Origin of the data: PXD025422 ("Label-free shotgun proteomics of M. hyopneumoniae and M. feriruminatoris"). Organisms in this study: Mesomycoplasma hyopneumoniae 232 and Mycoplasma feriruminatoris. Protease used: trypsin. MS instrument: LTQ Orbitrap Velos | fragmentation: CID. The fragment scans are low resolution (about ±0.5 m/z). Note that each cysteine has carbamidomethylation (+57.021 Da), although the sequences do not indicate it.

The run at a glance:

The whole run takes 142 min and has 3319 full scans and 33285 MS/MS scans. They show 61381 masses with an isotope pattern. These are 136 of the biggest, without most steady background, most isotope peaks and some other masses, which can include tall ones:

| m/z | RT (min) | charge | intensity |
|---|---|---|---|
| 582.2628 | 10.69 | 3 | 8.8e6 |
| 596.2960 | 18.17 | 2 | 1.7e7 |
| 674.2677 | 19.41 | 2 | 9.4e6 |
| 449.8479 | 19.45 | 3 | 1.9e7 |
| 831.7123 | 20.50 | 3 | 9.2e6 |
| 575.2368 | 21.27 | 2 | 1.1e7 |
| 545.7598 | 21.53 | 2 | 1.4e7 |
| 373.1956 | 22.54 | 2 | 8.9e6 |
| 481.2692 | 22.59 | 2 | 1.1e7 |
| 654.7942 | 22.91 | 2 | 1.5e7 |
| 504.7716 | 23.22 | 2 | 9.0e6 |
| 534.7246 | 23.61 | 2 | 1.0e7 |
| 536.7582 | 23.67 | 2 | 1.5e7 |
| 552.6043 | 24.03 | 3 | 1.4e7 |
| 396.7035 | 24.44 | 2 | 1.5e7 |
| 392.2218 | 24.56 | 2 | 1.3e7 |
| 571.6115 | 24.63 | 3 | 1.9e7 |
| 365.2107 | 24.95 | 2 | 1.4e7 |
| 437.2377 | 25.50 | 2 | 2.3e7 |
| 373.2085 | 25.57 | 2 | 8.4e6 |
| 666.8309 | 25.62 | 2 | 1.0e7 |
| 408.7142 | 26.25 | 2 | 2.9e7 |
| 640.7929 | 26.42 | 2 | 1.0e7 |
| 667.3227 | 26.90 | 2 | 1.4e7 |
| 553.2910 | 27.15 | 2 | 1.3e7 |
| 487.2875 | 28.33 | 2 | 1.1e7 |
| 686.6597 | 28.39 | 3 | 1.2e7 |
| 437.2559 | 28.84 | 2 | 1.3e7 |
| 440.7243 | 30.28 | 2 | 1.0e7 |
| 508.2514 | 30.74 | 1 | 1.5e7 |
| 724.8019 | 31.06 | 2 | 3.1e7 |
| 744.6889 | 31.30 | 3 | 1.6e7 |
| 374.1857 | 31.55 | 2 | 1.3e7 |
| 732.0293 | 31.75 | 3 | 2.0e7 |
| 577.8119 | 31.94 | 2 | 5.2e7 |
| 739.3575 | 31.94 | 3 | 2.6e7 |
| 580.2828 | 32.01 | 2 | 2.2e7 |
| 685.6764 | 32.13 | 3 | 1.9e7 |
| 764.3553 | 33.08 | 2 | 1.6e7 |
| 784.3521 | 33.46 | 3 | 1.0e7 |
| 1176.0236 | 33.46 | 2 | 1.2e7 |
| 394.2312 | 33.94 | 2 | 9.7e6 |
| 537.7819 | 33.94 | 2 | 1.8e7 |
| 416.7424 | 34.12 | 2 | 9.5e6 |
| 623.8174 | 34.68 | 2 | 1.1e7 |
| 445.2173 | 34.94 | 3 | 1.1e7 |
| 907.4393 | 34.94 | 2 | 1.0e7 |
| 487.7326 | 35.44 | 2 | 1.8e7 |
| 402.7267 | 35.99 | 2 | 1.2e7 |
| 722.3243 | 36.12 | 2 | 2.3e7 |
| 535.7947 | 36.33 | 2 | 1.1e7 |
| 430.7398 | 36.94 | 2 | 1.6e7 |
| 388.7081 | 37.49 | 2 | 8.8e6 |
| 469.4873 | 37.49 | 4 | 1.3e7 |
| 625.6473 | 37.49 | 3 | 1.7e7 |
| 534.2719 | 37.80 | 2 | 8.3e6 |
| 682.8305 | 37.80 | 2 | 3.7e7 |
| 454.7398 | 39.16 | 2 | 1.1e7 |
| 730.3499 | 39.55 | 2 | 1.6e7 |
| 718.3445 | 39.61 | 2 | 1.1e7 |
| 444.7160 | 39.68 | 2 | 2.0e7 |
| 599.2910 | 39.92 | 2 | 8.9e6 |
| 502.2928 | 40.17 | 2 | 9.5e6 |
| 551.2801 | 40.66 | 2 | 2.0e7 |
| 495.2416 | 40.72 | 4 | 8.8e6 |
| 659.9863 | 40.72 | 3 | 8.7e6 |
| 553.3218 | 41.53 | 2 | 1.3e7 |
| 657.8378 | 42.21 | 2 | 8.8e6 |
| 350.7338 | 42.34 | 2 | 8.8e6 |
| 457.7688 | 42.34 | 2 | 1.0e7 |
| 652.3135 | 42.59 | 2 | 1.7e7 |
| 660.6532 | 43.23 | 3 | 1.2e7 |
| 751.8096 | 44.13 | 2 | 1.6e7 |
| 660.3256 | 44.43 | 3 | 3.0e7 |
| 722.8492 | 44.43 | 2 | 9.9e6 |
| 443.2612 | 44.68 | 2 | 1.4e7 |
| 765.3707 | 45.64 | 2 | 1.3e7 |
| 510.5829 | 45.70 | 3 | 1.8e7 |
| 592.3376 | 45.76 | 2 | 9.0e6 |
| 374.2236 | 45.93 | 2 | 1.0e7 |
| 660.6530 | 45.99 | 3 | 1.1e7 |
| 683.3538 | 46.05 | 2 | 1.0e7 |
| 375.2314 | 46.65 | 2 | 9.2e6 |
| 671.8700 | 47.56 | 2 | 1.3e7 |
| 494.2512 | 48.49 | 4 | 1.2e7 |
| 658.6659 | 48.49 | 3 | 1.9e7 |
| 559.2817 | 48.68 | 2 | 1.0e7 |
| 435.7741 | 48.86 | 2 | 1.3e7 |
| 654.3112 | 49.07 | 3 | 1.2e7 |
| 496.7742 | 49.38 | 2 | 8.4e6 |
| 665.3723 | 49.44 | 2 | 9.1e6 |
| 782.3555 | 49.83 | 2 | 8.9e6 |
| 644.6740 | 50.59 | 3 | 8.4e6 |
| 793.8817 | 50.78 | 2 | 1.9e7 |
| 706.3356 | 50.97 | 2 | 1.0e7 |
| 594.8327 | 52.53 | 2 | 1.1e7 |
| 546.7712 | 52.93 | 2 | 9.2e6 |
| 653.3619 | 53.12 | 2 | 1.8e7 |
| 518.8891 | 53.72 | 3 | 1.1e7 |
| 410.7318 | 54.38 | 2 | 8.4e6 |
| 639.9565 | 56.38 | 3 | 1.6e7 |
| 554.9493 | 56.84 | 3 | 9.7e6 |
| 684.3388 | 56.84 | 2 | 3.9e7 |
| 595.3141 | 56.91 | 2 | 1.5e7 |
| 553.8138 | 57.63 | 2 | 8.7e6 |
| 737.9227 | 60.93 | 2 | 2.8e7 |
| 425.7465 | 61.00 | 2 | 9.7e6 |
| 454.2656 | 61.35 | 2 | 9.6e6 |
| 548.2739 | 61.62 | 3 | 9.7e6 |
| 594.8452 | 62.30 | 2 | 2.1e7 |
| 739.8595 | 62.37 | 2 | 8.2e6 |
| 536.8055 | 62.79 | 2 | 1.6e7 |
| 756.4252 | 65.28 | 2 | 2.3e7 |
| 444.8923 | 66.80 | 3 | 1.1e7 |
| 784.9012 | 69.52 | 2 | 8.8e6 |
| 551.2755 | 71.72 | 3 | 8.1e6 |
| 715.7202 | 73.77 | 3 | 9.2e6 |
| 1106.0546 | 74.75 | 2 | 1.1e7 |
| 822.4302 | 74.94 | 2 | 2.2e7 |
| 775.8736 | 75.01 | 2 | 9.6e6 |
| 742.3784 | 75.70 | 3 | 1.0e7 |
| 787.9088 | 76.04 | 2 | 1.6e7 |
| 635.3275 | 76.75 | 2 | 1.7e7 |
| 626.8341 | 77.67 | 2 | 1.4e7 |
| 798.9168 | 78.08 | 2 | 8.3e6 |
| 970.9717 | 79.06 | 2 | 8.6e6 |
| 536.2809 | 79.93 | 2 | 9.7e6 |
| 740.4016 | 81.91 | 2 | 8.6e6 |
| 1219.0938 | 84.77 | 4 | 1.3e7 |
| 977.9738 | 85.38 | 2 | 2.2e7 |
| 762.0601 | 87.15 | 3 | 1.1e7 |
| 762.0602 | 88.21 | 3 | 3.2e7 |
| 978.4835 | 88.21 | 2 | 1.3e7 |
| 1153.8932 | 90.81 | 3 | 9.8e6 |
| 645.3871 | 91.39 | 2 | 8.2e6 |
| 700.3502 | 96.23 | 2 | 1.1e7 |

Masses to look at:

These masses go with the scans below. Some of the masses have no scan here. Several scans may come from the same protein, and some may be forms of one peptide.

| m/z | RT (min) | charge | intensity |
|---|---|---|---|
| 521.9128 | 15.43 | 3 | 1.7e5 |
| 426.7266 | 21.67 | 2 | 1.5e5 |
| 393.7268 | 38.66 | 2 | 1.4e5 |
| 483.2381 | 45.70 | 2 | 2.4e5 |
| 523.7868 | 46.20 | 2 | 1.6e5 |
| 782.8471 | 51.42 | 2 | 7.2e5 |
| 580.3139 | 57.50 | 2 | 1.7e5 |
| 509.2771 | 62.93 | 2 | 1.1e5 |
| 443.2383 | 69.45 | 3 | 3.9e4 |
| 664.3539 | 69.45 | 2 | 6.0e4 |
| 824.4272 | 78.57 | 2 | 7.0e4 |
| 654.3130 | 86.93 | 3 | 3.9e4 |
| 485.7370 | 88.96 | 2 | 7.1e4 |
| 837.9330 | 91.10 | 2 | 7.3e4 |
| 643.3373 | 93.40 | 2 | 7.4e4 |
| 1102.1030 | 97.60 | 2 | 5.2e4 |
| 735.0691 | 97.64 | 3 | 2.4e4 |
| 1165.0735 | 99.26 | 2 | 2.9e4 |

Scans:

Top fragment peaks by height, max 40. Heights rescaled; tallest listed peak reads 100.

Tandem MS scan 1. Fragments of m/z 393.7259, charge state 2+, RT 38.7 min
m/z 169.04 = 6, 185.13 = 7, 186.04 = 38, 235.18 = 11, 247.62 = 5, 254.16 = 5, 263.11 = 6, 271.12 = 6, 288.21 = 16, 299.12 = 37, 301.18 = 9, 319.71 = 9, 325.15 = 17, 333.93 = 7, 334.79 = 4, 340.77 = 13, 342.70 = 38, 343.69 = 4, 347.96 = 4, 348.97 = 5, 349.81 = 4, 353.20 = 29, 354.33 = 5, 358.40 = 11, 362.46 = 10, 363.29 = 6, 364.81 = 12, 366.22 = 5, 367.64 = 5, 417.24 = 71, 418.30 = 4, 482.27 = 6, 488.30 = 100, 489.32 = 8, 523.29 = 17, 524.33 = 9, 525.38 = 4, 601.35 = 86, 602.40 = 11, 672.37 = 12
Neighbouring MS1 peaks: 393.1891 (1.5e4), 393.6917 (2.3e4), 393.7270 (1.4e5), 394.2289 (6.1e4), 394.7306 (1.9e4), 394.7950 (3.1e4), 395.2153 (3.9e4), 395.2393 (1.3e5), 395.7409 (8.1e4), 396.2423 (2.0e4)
Ranking:
#1 ANLAEIR (confident, 98%)
Source protein: Leucine--tRNA ligase (leuS, Q5ZZP0, Mesomycoplasma hyopneumoniae)
Labelled peaks: 169.04 = b2-17, 186.04 = b2, 288.21 = y2, 299.12 = b3, 301.18 = y5^2+, 353.20 = b4-17, 354.33 = b4-17 M+1, 358.40 = y6^2+, 417.24 = y3, 418.30 = y3 M+1, 482.27 = b5-17, 488.30 = y4, 489.32 = y4 M+1, 601.35 = y5, 602.40 = y5 M+1

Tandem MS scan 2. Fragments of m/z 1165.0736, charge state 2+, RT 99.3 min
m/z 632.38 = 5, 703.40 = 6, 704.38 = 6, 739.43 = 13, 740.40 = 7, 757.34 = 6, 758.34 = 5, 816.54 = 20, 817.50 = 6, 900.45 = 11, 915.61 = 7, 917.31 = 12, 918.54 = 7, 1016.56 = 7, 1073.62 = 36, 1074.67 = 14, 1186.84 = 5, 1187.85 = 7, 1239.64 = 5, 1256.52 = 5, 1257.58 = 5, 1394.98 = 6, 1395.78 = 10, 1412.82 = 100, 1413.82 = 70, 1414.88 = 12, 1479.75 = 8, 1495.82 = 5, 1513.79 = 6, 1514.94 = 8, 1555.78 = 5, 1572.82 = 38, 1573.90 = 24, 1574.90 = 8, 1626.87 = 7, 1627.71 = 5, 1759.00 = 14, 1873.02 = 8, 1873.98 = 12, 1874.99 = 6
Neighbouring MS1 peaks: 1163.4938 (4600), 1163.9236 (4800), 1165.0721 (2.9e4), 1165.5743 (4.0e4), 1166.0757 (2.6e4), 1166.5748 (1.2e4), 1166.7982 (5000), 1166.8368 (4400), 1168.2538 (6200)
Ranking:
#1 EVEVNWCPELGTVLANEELK (confident, 99%)
Source protein: Leucine--tRNA ligase (leuS, Q5ZZP0, Mesomycoplasma hyopneumoniae)
Labelled peaks: 632.38 = y5, 703.40 = y6, 739.43 = b6-18, 757.34 = b6, 816.54 = y7, 817.50 = y7 M+1, 900.45 = b7-17, 915.61 = y8, 917.31 = b7, 1016.56 = y9, 1073.62 = y10, 1074.67 = y10 M+1, 1186.84 = y11, 1239.64 = b10-17, 1256.52 = b10, 1395.78 = y13-17, 1412.82 = y13, 1413.82 = y13 M+1, 1495.82 = b13-18, 1513.79 = b13, 1555.78 = y14-17, 1572.82 = y14, 1573.90 = y14 M+1, 1626.87 = b14, 1627.71 = b14 M+1, 1759.00 = y15, 1873.02 = y16, 1873.98 = y16 M+1

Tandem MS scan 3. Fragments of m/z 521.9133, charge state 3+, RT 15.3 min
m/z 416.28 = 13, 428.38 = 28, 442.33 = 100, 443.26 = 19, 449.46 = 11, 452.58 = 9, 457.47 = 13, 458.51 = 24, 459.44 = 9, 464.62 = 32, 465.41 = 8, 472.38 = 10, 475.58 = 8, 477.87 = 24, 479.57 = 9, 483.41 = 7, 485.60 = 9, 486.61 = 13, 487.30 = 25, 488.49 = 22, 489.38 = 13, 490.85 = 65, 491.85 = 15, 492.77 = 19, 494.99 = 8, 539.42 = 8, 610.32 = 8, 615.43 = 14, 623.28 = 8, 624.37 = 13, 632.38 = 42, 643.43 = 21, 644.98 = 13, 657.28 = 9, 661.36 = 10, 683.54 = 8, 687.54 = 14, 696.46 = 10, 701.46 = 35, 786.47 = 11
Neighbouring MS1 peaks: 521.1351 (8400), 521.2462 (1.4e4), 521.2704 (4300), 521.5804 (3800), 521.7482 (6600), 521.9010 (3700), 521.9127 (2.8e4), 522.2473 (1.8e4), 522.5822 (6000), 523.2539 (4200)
Ranking: not identified

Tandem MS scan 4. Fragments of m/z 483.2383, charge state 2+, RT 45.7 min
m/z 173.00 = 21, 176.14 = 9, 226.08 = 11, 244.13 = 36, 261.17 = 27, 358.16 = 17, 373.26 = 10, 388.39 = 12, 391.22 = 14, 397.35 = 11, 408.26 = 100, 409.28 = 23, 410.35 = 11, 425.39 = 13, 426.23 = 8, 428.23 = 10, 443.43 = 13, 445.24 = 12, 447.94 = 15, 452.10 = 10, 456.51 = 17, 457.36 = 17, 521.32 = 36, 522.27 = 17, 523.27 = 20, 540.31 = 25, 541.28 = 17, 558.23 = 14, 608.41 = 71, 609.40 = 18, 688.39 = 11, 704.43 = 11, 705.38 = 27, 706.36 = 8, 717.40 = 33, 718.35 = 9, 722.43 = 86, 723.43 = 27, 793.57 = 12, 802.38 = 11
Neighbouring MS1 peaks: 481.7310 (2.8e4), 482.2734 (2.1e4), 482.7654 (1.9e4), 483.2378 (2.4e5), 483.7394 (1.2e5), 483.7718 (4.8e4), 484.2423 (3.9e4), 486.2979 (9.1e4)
Ranking:
#1 DGANSIFNK (confident, 99%)
Source protein: Leucine--tRNA ligase (leuS, Q5ZZP0, Mesomycoplasma hyopneumoniae)
Labelled peaks: 173.00 = b2, 226.08 = b3-18, 244.13 = b3, 261.17 = y2, 358.16 = b4, 391.22 = y3-17, 397.35 = y7^2+, 408.26 = y3, 409.28 = y3 M+1, 428.23 = b5-17, 445.24 = b5, 521.32 = y4, 522.27 = y4 M+1, 540.31 = b6-18, 558.23 = b6, 608.41 = y5, 609.40 = y5 M+1, 688.39 = b7-17, 704.43 = y6-18, 705.38 = b7, 706.36 = b7 M+1, 722.43 = y6, 723.43 = y6 M+1, 793.57 = y7, 802.38 = b8-17

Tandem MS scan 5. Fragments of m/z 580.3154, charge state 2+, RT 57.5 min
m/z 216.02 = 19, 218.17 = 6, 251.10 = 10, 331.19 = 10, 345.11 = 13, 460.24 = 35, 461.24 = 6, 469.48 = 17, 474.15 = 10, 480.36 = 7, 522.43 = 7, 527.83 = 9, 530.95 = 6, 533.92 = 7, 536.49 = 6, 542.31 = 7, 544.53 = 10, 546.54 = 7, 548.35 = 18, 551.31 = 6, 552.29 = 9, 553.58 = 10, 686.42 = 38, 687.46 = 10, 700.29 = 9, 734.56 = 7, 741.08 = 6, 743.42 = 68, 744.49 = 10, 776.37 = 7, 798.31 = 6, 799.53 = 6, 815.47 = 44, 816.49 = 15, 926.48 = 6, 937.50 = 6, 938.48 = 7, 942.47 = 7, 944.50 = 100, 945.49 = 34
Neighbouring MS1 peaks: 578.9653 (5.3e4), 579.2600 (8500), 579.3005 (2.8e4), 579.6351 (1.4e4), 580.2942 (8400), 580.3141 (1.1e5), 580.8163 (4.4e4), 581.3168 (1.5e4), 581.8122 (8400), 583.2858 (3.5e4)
Ranking:
#1 SQEEIIEIAK (confident, 99%)
Source protein: Leucine--tRNA ligase (leuS, Q5ZZP0, Mesomycoplasma hyopneumoniae)
Labelled peaks: 216.02 = b2, 218.17 = y2, 331.19 = y3, 345.11 = b3, 460.24 = y4, 461.24 = y4 M+1, 474.15 = b4, 527.83 = y9-18^2+, 686.42 = y6, 687.46 = y6 M+1, 700.29 = b6, 815.47 = y7, 816.49 = y7 M+1, 926.48 = y8-18, 942.47 = b8, 944.50 = y8, 945.49 = y8 M+1

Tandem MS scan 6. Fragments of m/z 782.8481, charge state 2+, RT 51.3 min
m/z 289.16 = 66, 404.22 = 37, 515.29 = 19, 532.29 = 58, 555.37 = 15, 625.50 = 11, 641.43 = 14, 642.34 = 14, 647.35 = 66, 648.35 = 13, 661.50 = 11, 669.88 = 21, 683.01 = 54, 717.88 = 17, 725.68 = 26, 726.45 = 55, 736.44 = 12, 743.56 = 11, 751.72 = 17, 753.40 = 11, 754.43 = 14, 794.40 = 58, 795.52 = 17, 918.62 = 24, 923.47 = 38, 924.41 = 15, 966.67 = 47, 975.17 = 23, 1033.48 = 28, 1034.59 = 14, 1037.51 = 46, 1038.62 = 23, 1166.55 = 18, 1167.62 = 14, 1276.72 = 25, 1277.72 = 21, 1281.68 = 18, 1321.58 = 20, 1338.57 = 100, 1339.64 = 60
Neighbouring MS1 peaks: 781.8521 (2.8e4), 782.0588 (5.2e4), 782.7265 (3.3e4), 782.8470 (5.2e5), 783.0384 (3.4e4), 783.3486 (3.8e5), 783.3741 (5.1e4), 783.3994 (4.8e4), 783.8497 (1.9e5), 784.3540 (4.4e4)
Ranking: none found

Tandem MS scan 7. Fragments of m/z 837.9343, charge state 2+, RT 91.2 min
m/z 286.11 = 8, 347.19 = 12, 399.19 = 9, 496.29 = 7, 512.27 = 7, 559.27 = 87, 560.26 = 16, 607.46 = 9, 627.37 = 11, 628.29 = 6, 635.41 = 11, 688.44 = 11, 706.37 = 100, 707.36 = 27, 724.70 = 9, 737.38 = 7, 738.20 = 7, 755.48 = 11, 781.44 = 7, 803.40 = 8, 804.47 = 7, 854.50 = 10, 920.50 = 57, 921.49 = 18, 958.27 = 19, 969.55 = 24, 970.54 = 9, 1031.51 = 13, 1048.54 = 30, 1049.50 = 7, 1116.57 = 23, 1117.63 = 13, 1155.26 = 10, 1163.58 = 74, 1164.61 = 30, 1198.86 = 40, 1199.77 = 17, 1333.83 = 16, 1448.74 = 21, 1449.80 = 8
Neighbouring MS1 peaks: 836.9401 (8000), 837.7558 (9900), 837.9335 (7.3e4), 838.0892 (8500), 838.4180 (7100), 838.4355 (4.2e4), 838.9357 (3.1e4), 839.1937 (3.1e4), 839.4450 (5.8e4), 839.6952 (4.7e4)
Ranking:
#1 LLDGLDQVDFPDSLK (confident, 99%)
Source protein: Leucine--tRNA ligase (leuS, Q5ZZP0, Mesomycoplasma hyopneumoniae)
Labelled peaks: 347.19 = y3, 399.19 = b4, 512.27 = b5, 559.27 = y5, 560.26 = y5 M+1, 627.37 = b6, 688.44 = y6-18, 706.37 = y6, 707.36 = y6 M+1, 737.38 = b7-18, 755.48 = b7, 781.44 = y14^2+, 803.40 = y7-18, 854.50 = b8, 920.50 = y8, 921.49 = y8 M+1, 969.55 = b9, 970.54 = b9 M+1, 1031.51 = y9-17, 1048.54 = y9, 1049.50 = y9 M+1, 1116.57 = b10, 1117.63 = b10 M+1, 1163.58 = y10, 1164.61 = y10 M+1, 1333.83 = y12, 1448.74 = y13, 1449.80 = y13 M+1

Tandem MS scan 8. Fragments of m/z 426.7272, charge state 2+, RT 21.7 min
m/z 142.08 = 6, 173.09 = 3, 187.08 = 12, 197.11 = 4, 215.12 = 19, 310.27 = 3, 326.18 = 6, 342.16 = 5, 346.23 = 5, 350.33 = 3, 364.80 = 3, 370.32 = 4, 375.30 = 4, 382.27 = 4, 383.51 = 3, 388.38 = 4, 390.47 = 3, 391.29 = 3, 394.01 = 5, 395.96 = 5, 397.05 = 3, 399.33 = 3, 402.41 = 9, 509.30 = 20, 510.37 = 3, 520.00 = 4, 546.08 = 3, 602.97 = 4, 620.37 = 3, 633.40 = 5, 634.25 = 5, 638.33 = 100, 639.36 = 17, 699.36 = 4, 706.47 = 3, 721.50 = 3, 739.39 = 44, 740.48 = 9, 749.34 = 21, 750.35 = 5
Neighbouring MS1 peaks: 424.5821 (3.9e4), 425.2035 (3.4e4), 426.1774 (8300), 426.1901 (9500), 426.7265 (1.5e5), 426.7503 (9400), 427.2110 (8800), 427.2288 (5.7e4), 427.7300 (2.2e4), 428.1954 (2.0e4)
Ranking:
#1 ITEYAQK (confident, 99%)
Source protein: Leucine--tRNA ligase (leuS, Q5ZZP0, Mesomycoplasma hyopneumoniae)
Labelled peaks: 187.08 = a2, 197.11 = b2-18, 215.12 = b2, 326.18 = b3-18, 346.23 = y3, 370.32 = y6^2+, 509.30 = y4, 510.37 = y4 M+1, 620.37 = y5-18, 638.33 = y5, 639.36 = y5 M+1, 706.47 = b6, 739.39 = y6, 740.48 = y6 M+1

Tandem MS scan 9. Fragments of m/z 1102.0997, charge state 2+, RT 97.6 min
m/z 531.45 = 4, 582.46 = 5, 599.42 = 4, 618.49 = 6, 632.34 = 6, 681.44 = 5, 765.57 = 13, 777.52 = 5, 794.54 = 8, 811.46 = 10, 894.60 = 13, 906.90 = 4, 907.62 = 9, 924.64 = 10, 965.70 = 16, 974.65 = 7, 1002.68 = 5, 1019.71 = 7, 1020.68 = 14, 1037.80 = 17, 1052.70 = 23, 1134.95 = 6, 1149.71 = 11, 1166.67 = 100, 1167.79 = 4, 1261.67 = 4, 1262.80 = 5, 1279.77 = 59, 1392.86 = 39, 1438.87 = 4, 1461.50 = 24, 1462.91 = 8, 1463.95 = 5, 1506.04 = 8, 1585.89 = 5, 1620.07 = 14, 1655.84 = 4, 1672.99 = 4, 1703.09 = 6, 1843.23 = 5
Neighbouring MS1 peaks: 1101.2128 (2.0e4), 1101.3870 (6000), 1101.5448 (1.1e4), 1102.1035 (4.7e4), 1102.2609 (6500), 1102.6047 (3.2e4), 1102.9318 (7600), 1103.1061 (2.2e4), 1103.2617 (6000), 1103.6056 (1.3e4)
Ranking:
#1 VINQENLLINSAEFSGLTIK (confident, 99%)
Source protein: Leucine--tRNA ligase (leuS, Q5ZZP0, Mesomycoplasma hyopneumoniae)
Labelled peaks: 531.45 = y5, 618.49 = y6, 681.44 = b6-17, 765.57 = y7, 794.54 = b7-17, 811.46 = b7, 894.60 = y8, 907.62 = b8-17, 924.64 = b8, 965.70 = y9, 1019.71 = b9-18, 1020.68 = b9-17, 1037.80 = b9, 1052.70 = y10, 1149.71 = y11-17, 1166.67 = y11, 1167.79 = y11 M+1, 1261.67 = y12-18, 1262.80 = y12-17, 1279.77 = y12, 1392.86 = y13, 1438.87 = b13, 1506.04 = y14, 1585.89 = b14, 1620.07 = y15, 1655.84 = b15-17, 1672.99 = b15, 1843.23 = b17

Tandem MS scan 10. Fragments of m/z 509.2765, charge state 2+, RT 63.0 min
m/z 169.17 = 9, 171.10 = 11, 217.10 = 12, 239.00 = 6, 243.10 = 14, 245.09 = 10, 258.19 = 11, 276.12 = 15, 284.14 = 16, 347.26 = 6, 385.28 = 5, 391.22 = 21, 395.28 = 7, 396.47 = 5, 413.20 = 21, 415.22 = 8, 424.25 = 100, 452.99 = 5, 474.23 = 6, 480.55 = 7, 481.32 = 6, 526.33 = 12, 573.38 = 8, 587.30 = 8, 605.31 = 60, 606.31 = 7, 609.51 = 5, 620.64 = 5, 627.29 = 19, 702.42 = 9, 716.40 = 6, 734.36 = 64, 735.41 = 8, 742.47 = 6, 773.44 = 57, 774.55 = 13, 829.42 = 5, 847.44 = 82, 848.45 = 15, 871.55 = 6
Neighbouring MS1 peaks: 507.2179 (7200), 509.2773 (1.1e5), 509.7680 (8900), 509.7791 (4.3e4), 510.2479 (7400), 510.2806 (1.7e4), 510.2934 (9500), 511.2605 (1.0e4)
Ranking:
#1 GILELTDEK (confident, 99%)
Source protein: Leucine--tRNA ligase (leuS, Q5ZZP0, Mesomycoplasma hyopneumoniae)
Labelled peaks: 171.10 = b2, 258.19 = y2-18, 276.12 = y2, 284.14 = b3, 385.28 = a4, 391.22 = y3, 395.28 = b4-18, 413.20 = b4, 415.22 = y7-18^2+, 424.25 = y7^2+, 474.23 = y4-18, 526.33 = b5, 587.30 = y5-18, 605.31 = y5, 606.31 = y5 M+1, 627.29 = b6, 716.40 = y6-18, 734.36 = y6, 735.41 = y6 M+1, 742.47 = b7, 829.42 = y7-18, 847.44 = y7, 848.45 = y7 M+1, 871.55 = b8

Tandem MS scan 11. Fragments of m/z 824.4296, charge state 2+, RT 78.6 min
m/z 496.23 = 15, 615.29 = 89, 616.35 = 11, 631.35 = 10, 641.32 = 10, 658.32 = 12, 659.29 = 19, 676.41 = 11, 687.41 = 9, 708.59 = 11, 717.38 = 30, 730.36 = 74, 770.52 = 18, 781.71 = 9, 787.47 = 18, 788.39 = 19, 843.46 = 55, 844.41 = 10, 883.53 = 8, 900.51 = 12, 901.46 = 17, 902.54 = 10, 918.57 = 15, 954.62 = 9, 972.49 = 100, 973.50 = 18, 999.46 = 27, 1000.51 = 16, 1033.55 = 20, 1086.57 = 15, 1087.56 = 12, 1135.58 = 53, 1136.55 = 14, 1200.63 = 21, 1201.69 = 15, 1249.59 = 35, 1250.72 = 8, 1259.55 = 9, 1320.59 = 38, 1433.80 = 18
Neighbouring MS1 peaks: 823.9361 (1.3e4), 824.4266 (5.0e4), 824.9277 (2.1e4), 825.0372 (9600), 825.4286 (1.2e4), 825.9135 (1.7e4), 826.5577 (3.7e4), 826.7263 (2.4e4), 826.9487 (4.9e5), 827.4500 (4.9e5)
Ranking:
#1 TILANYEIDPELEK (confident, 99%)
Source protein: Leucine--tRNA ligase (leuS, Q5ZZP0, Mesomycoplasma hyopneumoniae)
Labelled peaks: 496.23 = b5-17, 615.29 = y5, 616.35 = y5 M+1, 658.32 = b6-18, 659.29 = b6-17, 676.41 = b6, 717.38 = y12^2+, 730.36 = y6, 787.47 = b7-18, 788.39 = b7-17, 843.46 = y7, 844.41 = y7 M+1, 900.51 = b8-18, 901.46 = b8-17, 902.54 = b8-17 M+1, 918.57 = b8, 972.49 = y8, 973.50 = y8 M+1, 1033.55 = b9, 1135.58 = y9, 1136.55 = y9 M+1, 1249.59 = y10, 1250.72 = y10 M+1, 1259.55 = b11, 1320.59 = y11, 1433.80 = y12

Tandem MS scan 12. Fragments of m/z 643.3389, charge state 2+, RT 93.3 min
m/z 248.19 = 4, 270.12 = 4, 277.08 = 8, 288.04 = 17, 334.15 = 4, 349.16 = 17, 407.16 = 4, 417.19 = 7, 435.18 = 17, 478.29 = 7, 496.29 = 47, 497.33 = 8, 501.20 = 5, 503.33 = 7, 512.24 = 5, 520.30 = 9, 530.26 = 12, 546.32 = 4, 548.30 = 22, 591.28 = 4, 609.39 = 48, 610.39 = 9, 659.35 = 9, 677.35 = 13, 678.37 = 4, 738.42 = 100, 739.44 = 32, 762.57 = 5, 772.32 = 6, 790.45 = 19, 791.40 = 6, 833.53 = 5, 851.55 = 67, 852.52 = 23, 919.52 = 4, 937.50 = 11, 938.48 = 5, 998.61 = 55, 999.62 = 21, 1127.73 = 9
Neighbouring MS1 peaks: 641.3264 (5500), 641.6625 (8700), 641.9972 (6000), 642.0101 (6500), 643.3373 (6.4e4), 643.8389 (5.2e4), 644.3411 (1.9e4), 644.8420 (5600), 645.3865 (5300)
Ranking:
#1 TGEFLEIFTTK (confident, 99%)
Source protein: Leucine--tRNA ligase (leuS, Q5ZZP0, Mesomycoplasma hyopneumoniae)
Labelled peaks: 248.19 = y2, 270.12 = b3-18, 288.04 = b3, 349.16 = y3, 407.16 = a4, 417.19 = b4-18, 435.18 = b4, 478.29 = y4-18, 496.29 = y4, 497.33 = y4 M+1, 520.30 = a5, 530.26 = b5-18, 548.30 = b5, 591.28 = y5-18, 609.39 = y5, 610.39 = y5 M+1, 659.35 = b6-18, 677.35 = b6, 678.37 = b6 M+1, 738.42 = y6, 739.44 = y6 M+1, 772.32 = b7-18, 790.45 = b7, 791.40 = b7 M+1, 833.53 = y7-18, 851.55 = y7, 852.52 = y7 M+1, 919.52 = b8-18, 937.50 = b8, 938.48 = b8 M+1, 998.61 = y8, 999.62 = y8 M+1, 1127.73 = y9

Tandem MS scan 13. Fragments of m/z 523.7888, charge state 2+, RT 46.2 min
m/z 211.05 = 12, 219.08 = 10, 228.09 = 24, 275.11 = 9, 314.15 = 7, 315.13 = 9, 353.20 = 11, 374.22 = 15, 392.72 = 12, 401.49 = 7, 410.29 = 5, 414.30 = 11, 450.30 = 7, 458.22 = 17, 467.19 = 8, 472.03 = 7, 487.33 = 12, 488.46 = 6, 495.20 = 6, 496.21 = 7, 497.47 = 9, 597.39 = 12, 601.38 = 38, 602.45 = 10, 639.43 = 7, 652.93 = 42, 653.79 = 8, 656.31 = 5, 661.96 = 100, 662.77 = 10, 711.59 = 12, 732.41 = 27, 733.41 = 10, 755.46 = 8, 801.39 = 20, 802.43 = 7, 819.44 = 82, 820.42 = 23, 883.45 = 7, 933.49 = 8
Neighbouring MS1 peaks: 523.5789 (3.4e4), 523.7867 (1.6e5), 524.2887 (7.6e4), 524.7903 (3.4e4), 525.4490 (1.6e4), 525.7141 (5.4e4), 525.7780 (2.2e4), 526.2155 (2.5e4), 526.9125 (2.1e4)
Ranking:
#1 LNSMNLVQK (confident, 99%)
Source protein: Leucine--tRNA ligase (leuS, Q5ZZP0, Mesomycoplasma hyopneumoniae)
Labelled peaks: 211.05 = b2-17, 228.09 = b2, 275.11 = y2, 315.13 = b3, 374.22 = y3, 410.29 = y7^2+, 458.22 = y8-18^2+, 467.19 = y8^2+, 487.33 = y4, 601.38 = y5, 602.45 = y5 M+1, 656.31 = b6-17, 732.41 = y6, 733.41 = y6 M+1, 755.46 = b7-17, 801.39 = y7-18, 819.44 = y7, 820.42 = y7 M+1, 883.45 = b8-17, 933.49 = y8

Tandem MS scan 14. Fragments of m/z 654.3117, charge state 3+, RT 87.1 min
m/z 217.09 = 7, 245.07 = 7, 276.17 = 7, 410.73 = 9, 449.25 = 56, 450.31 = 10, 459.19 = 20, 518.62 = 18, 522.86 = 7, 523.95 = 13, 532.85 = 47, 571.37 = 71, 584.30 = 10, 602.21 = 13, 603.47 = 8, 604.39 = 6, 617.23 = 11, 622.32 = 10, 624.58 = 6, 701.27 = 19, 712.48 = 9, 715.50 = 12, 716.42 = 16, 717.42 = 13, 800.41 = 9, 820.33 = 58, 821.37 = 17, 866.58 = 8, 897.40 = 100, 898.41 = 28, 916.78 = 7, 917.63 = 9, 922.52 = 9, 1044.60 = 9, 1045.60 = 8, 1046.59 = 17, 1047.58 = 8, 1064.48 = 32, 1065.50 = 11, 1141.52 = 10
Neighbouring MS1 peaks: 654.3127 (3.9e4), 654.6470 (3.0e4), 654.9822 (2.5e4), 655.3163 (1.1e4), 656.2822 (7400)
Ranking:
#1 QRYWGEPFPVYFDEK (confident, 99%)
Source protein: Leucine--tRNA ligase (leuS, Q5ZZP0, Mesomycoplasma hyopneumoniae)
Labelled peaks: 276.17 = y2, 410.73 = b6^2+, 449.25 = y7^2+, 459.19 = b7^2+, 522.86 = y8^2+, 523.95 = b8-18^2+, 532.85 = b8^2+, 571.37 = y9^2+, 617.23 = b4-17, 701.27 = y5, 712.48 = b11^2+, 800.41 = y6, 820.33 = b6, 821.37 = b6 M+1, 897.40 = y7, 898.41 = y7 M+1, 916.78 = y14^2+, 1044.60 = y8, 1064.48 = b8, 1065.50 = b8 M+1, 1141.52 = y9

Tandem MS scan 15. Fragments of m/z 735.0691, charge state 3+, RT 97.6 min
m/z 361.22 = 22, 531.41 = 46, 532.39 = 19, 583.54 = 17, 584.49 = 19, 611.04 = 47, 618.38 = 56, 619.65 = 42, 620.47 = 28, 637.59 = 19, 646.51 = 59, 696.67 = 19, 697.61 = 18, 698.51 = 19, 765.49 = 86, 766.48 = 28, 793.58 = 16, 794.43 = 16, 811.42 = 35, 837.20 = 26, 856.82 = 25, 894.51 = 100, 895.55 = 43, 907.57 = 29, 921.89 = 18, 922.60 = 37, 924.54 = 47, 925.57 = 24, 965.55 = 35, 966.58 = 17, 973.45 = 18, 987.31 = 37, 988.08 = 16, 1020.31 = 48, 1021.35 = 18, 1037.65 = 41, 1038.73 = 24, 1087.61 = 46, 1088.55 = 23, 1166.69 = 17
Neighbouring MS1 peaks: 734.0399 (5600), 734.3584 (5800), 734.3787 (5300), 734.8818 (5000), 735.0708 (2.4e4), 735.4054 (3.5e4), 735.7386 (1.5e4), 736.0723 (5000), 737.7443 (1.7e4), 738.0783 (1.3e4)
The same neutral mass as scan 9, at another charge and at about the same time. Shared peaks include that scan's b8, b9, y5, y6, y7, y8, y9 and y11.
Ranking:
#1 VINQENLLINSAEFSGLTIK (confident, 99%)
Source protein: Leucine--tRNA ligase (leuS, Q5ZZP0, Mesomycoplasma hyopneumoniae)
Labelled peaks: 361.22 = y3, 531.41 = y5, 532.39 = y5 M+1, 611.04 = b11-18^2+, 618.38 = y6, 619.65 = b11^2+, 646.51 = b12-18^2+, 698.51 = b6, 765.49 = y7, 766.48 = y7 M+1, 793.58 = b14^2+, 811.42 = b7, 837.20 = b15^2+, 894.51 = y8, 895.55 = y8 M+1, 907.57 = b8-17, 921.89 = b17^2+, 924.54 = b8, 925.57 = b8 M+1, 965.55 = y9, 966.58 = y9 M+1, 1020.31 = b19-18^2+, 1037.65 = b9, 1038.73 = b9 M+1, 1166.69 = y11

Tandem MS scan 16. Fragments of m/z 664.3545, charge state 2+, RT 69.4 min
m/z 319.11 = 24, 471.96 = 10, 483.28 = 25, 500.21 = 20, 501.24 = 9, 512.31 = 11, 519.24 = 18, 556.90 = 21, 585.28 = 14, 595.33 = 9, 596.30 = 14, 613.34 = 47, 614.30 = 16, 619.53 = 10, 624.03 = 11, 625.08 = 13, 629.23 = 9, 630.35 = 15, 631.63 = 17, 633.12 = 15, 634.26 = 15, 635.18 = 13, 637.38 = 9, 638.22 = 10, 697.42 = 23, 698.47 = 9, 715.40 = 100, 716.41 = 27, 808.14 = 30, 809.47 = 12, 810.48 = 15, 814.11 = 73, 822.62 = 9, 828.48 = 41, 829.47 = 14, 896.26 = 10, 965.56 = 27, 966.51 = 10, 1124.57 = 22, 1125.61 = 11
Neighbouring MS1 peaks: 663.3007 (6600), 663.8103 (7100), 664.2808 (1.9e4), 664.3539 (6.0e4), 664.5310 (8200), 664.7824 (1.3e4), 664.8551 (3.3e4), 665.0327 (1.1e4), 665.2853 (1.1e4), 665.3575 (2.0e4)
Ranking:
#1 NTFHLPVSIN(+0.98)GK (confident, 98%)
Source protein: Leucine--tRNA ligase (leuS, Q5ZZP0, Mesomycoplasma hyopneumoniae)
Labelled peaks: 319.11 = y3, 483.28 = b4-17 or y9^2+, 500.21 = b4, 519.24 = y5, 556.90 = y10^2+, 585.28 = a5, 595.33 = b5-18, 596.30 = b5-17, 613.34 = b5, 614.30 = b5 M+1, 697.42 = y7-18, 698.47 = y7-18 M+1, 715.40 = y7, 716.41 = y7 M+1, 809.47 = b7, 810.48 = y8-18, 828.48 = y8, 829.47 = y8 M+1, 965.56 = y9, 966.51 = y9 M+1, 1124.57 = b10, 1125.61 = b10 M+1

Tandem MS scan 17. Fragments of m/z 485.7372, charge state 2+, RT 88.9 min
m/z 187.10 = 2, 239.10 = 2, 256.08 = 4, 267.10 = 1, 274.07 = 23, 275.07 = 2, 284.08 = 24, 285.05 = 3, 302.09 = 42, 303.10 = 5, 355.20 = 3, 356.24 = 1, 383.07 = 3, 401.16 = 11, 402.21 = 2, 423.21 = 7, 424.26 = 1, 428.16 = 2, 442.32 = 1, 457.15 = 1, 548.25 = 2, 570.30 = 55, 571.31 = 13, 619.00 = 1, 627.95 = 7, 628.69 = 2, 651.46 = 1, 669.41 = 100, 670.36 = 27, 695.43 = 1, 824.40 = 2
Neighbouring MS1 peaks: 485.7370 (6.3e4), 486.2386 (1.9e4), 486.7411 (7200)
Ranking:
#1 DWVFFEK (confident, 99%)
Source protein: Leucine--tRNA ligase (leuS, Q5ZZP0, Mesomycoplasma hyopneumoniae)
Labelled peaks: 274.07 = a2, 284.08 = b2-18, 302.09 = b2, 383.07 = b3-18, 401.16 = b3, 402.21 = b3 M+1, 423.21 = y3, 424.26 = y3 M+1, 428.16 = y6^2+, 548.25 = b4, 570.30 = y4, 571.31 = y4 M+1, 669.41 = y5, 670.36 = y5 M+1, 824.40 = b6

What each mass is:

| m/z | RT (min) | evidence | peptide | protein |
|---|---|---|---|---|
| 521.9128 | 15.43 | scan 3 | no label | - |
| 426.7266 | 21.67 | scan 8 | ITEYAQK | leuS |
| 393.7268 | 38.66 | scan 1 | ANLAEIR | leuS |
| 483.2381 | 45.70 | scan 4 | DGANSIFNK | leuS |
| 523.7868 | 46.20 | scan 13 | LNSMNLVQK | leuS |
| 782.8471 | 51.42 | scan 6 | no label | - |
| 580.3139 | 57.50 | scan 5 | SQEEIIEIAK | leuS |
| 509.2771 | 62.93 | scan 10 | GILELTDEK | leuS |
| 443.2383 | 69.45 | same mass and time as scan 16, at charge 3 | NTFHLPVSIN(+0.98)GK | leuS |
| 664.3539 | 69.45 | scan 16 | NTFHLPVSIN(+0.98)GK | leuS |
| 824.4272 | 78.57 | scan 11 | TILANYEIDPELEK | leuS |
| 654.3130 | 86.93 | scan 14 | QRYWGEPFPVYFDEK | leuS |
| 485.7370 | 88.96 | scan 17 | DWVFFEK | leuS |
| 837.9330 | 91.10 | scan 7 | LLDGLDQVDFPDSLK | leuS |
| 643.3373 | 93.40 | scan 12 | TGEFLEIFTTK | leuS |
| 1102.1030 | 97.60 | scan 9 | VINQENLLINSAEFSGLTIK | leuS |
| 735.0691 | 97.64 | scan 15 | VINQENLLINSAEFSGLTIK | leuS |
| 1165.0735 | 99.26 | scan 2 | EVEVNWCPELGTVLANEELK | leuS |

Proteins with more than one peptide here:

- Scans 1, 2, 4, 5, 7, 8, 9, 10, 11, 12, 13, 14, 15, 16 and 17: 14 peptides of Leucine--tRNA ligase (leuS, Q5ZZP0, Mesomycoplasma hyopneumoniae). These scans cover residues 108-134, 162-183, 205-215, 321-358, 372-386, 419-425, 585-598, 691-702 and 705-723 of its 755 residues.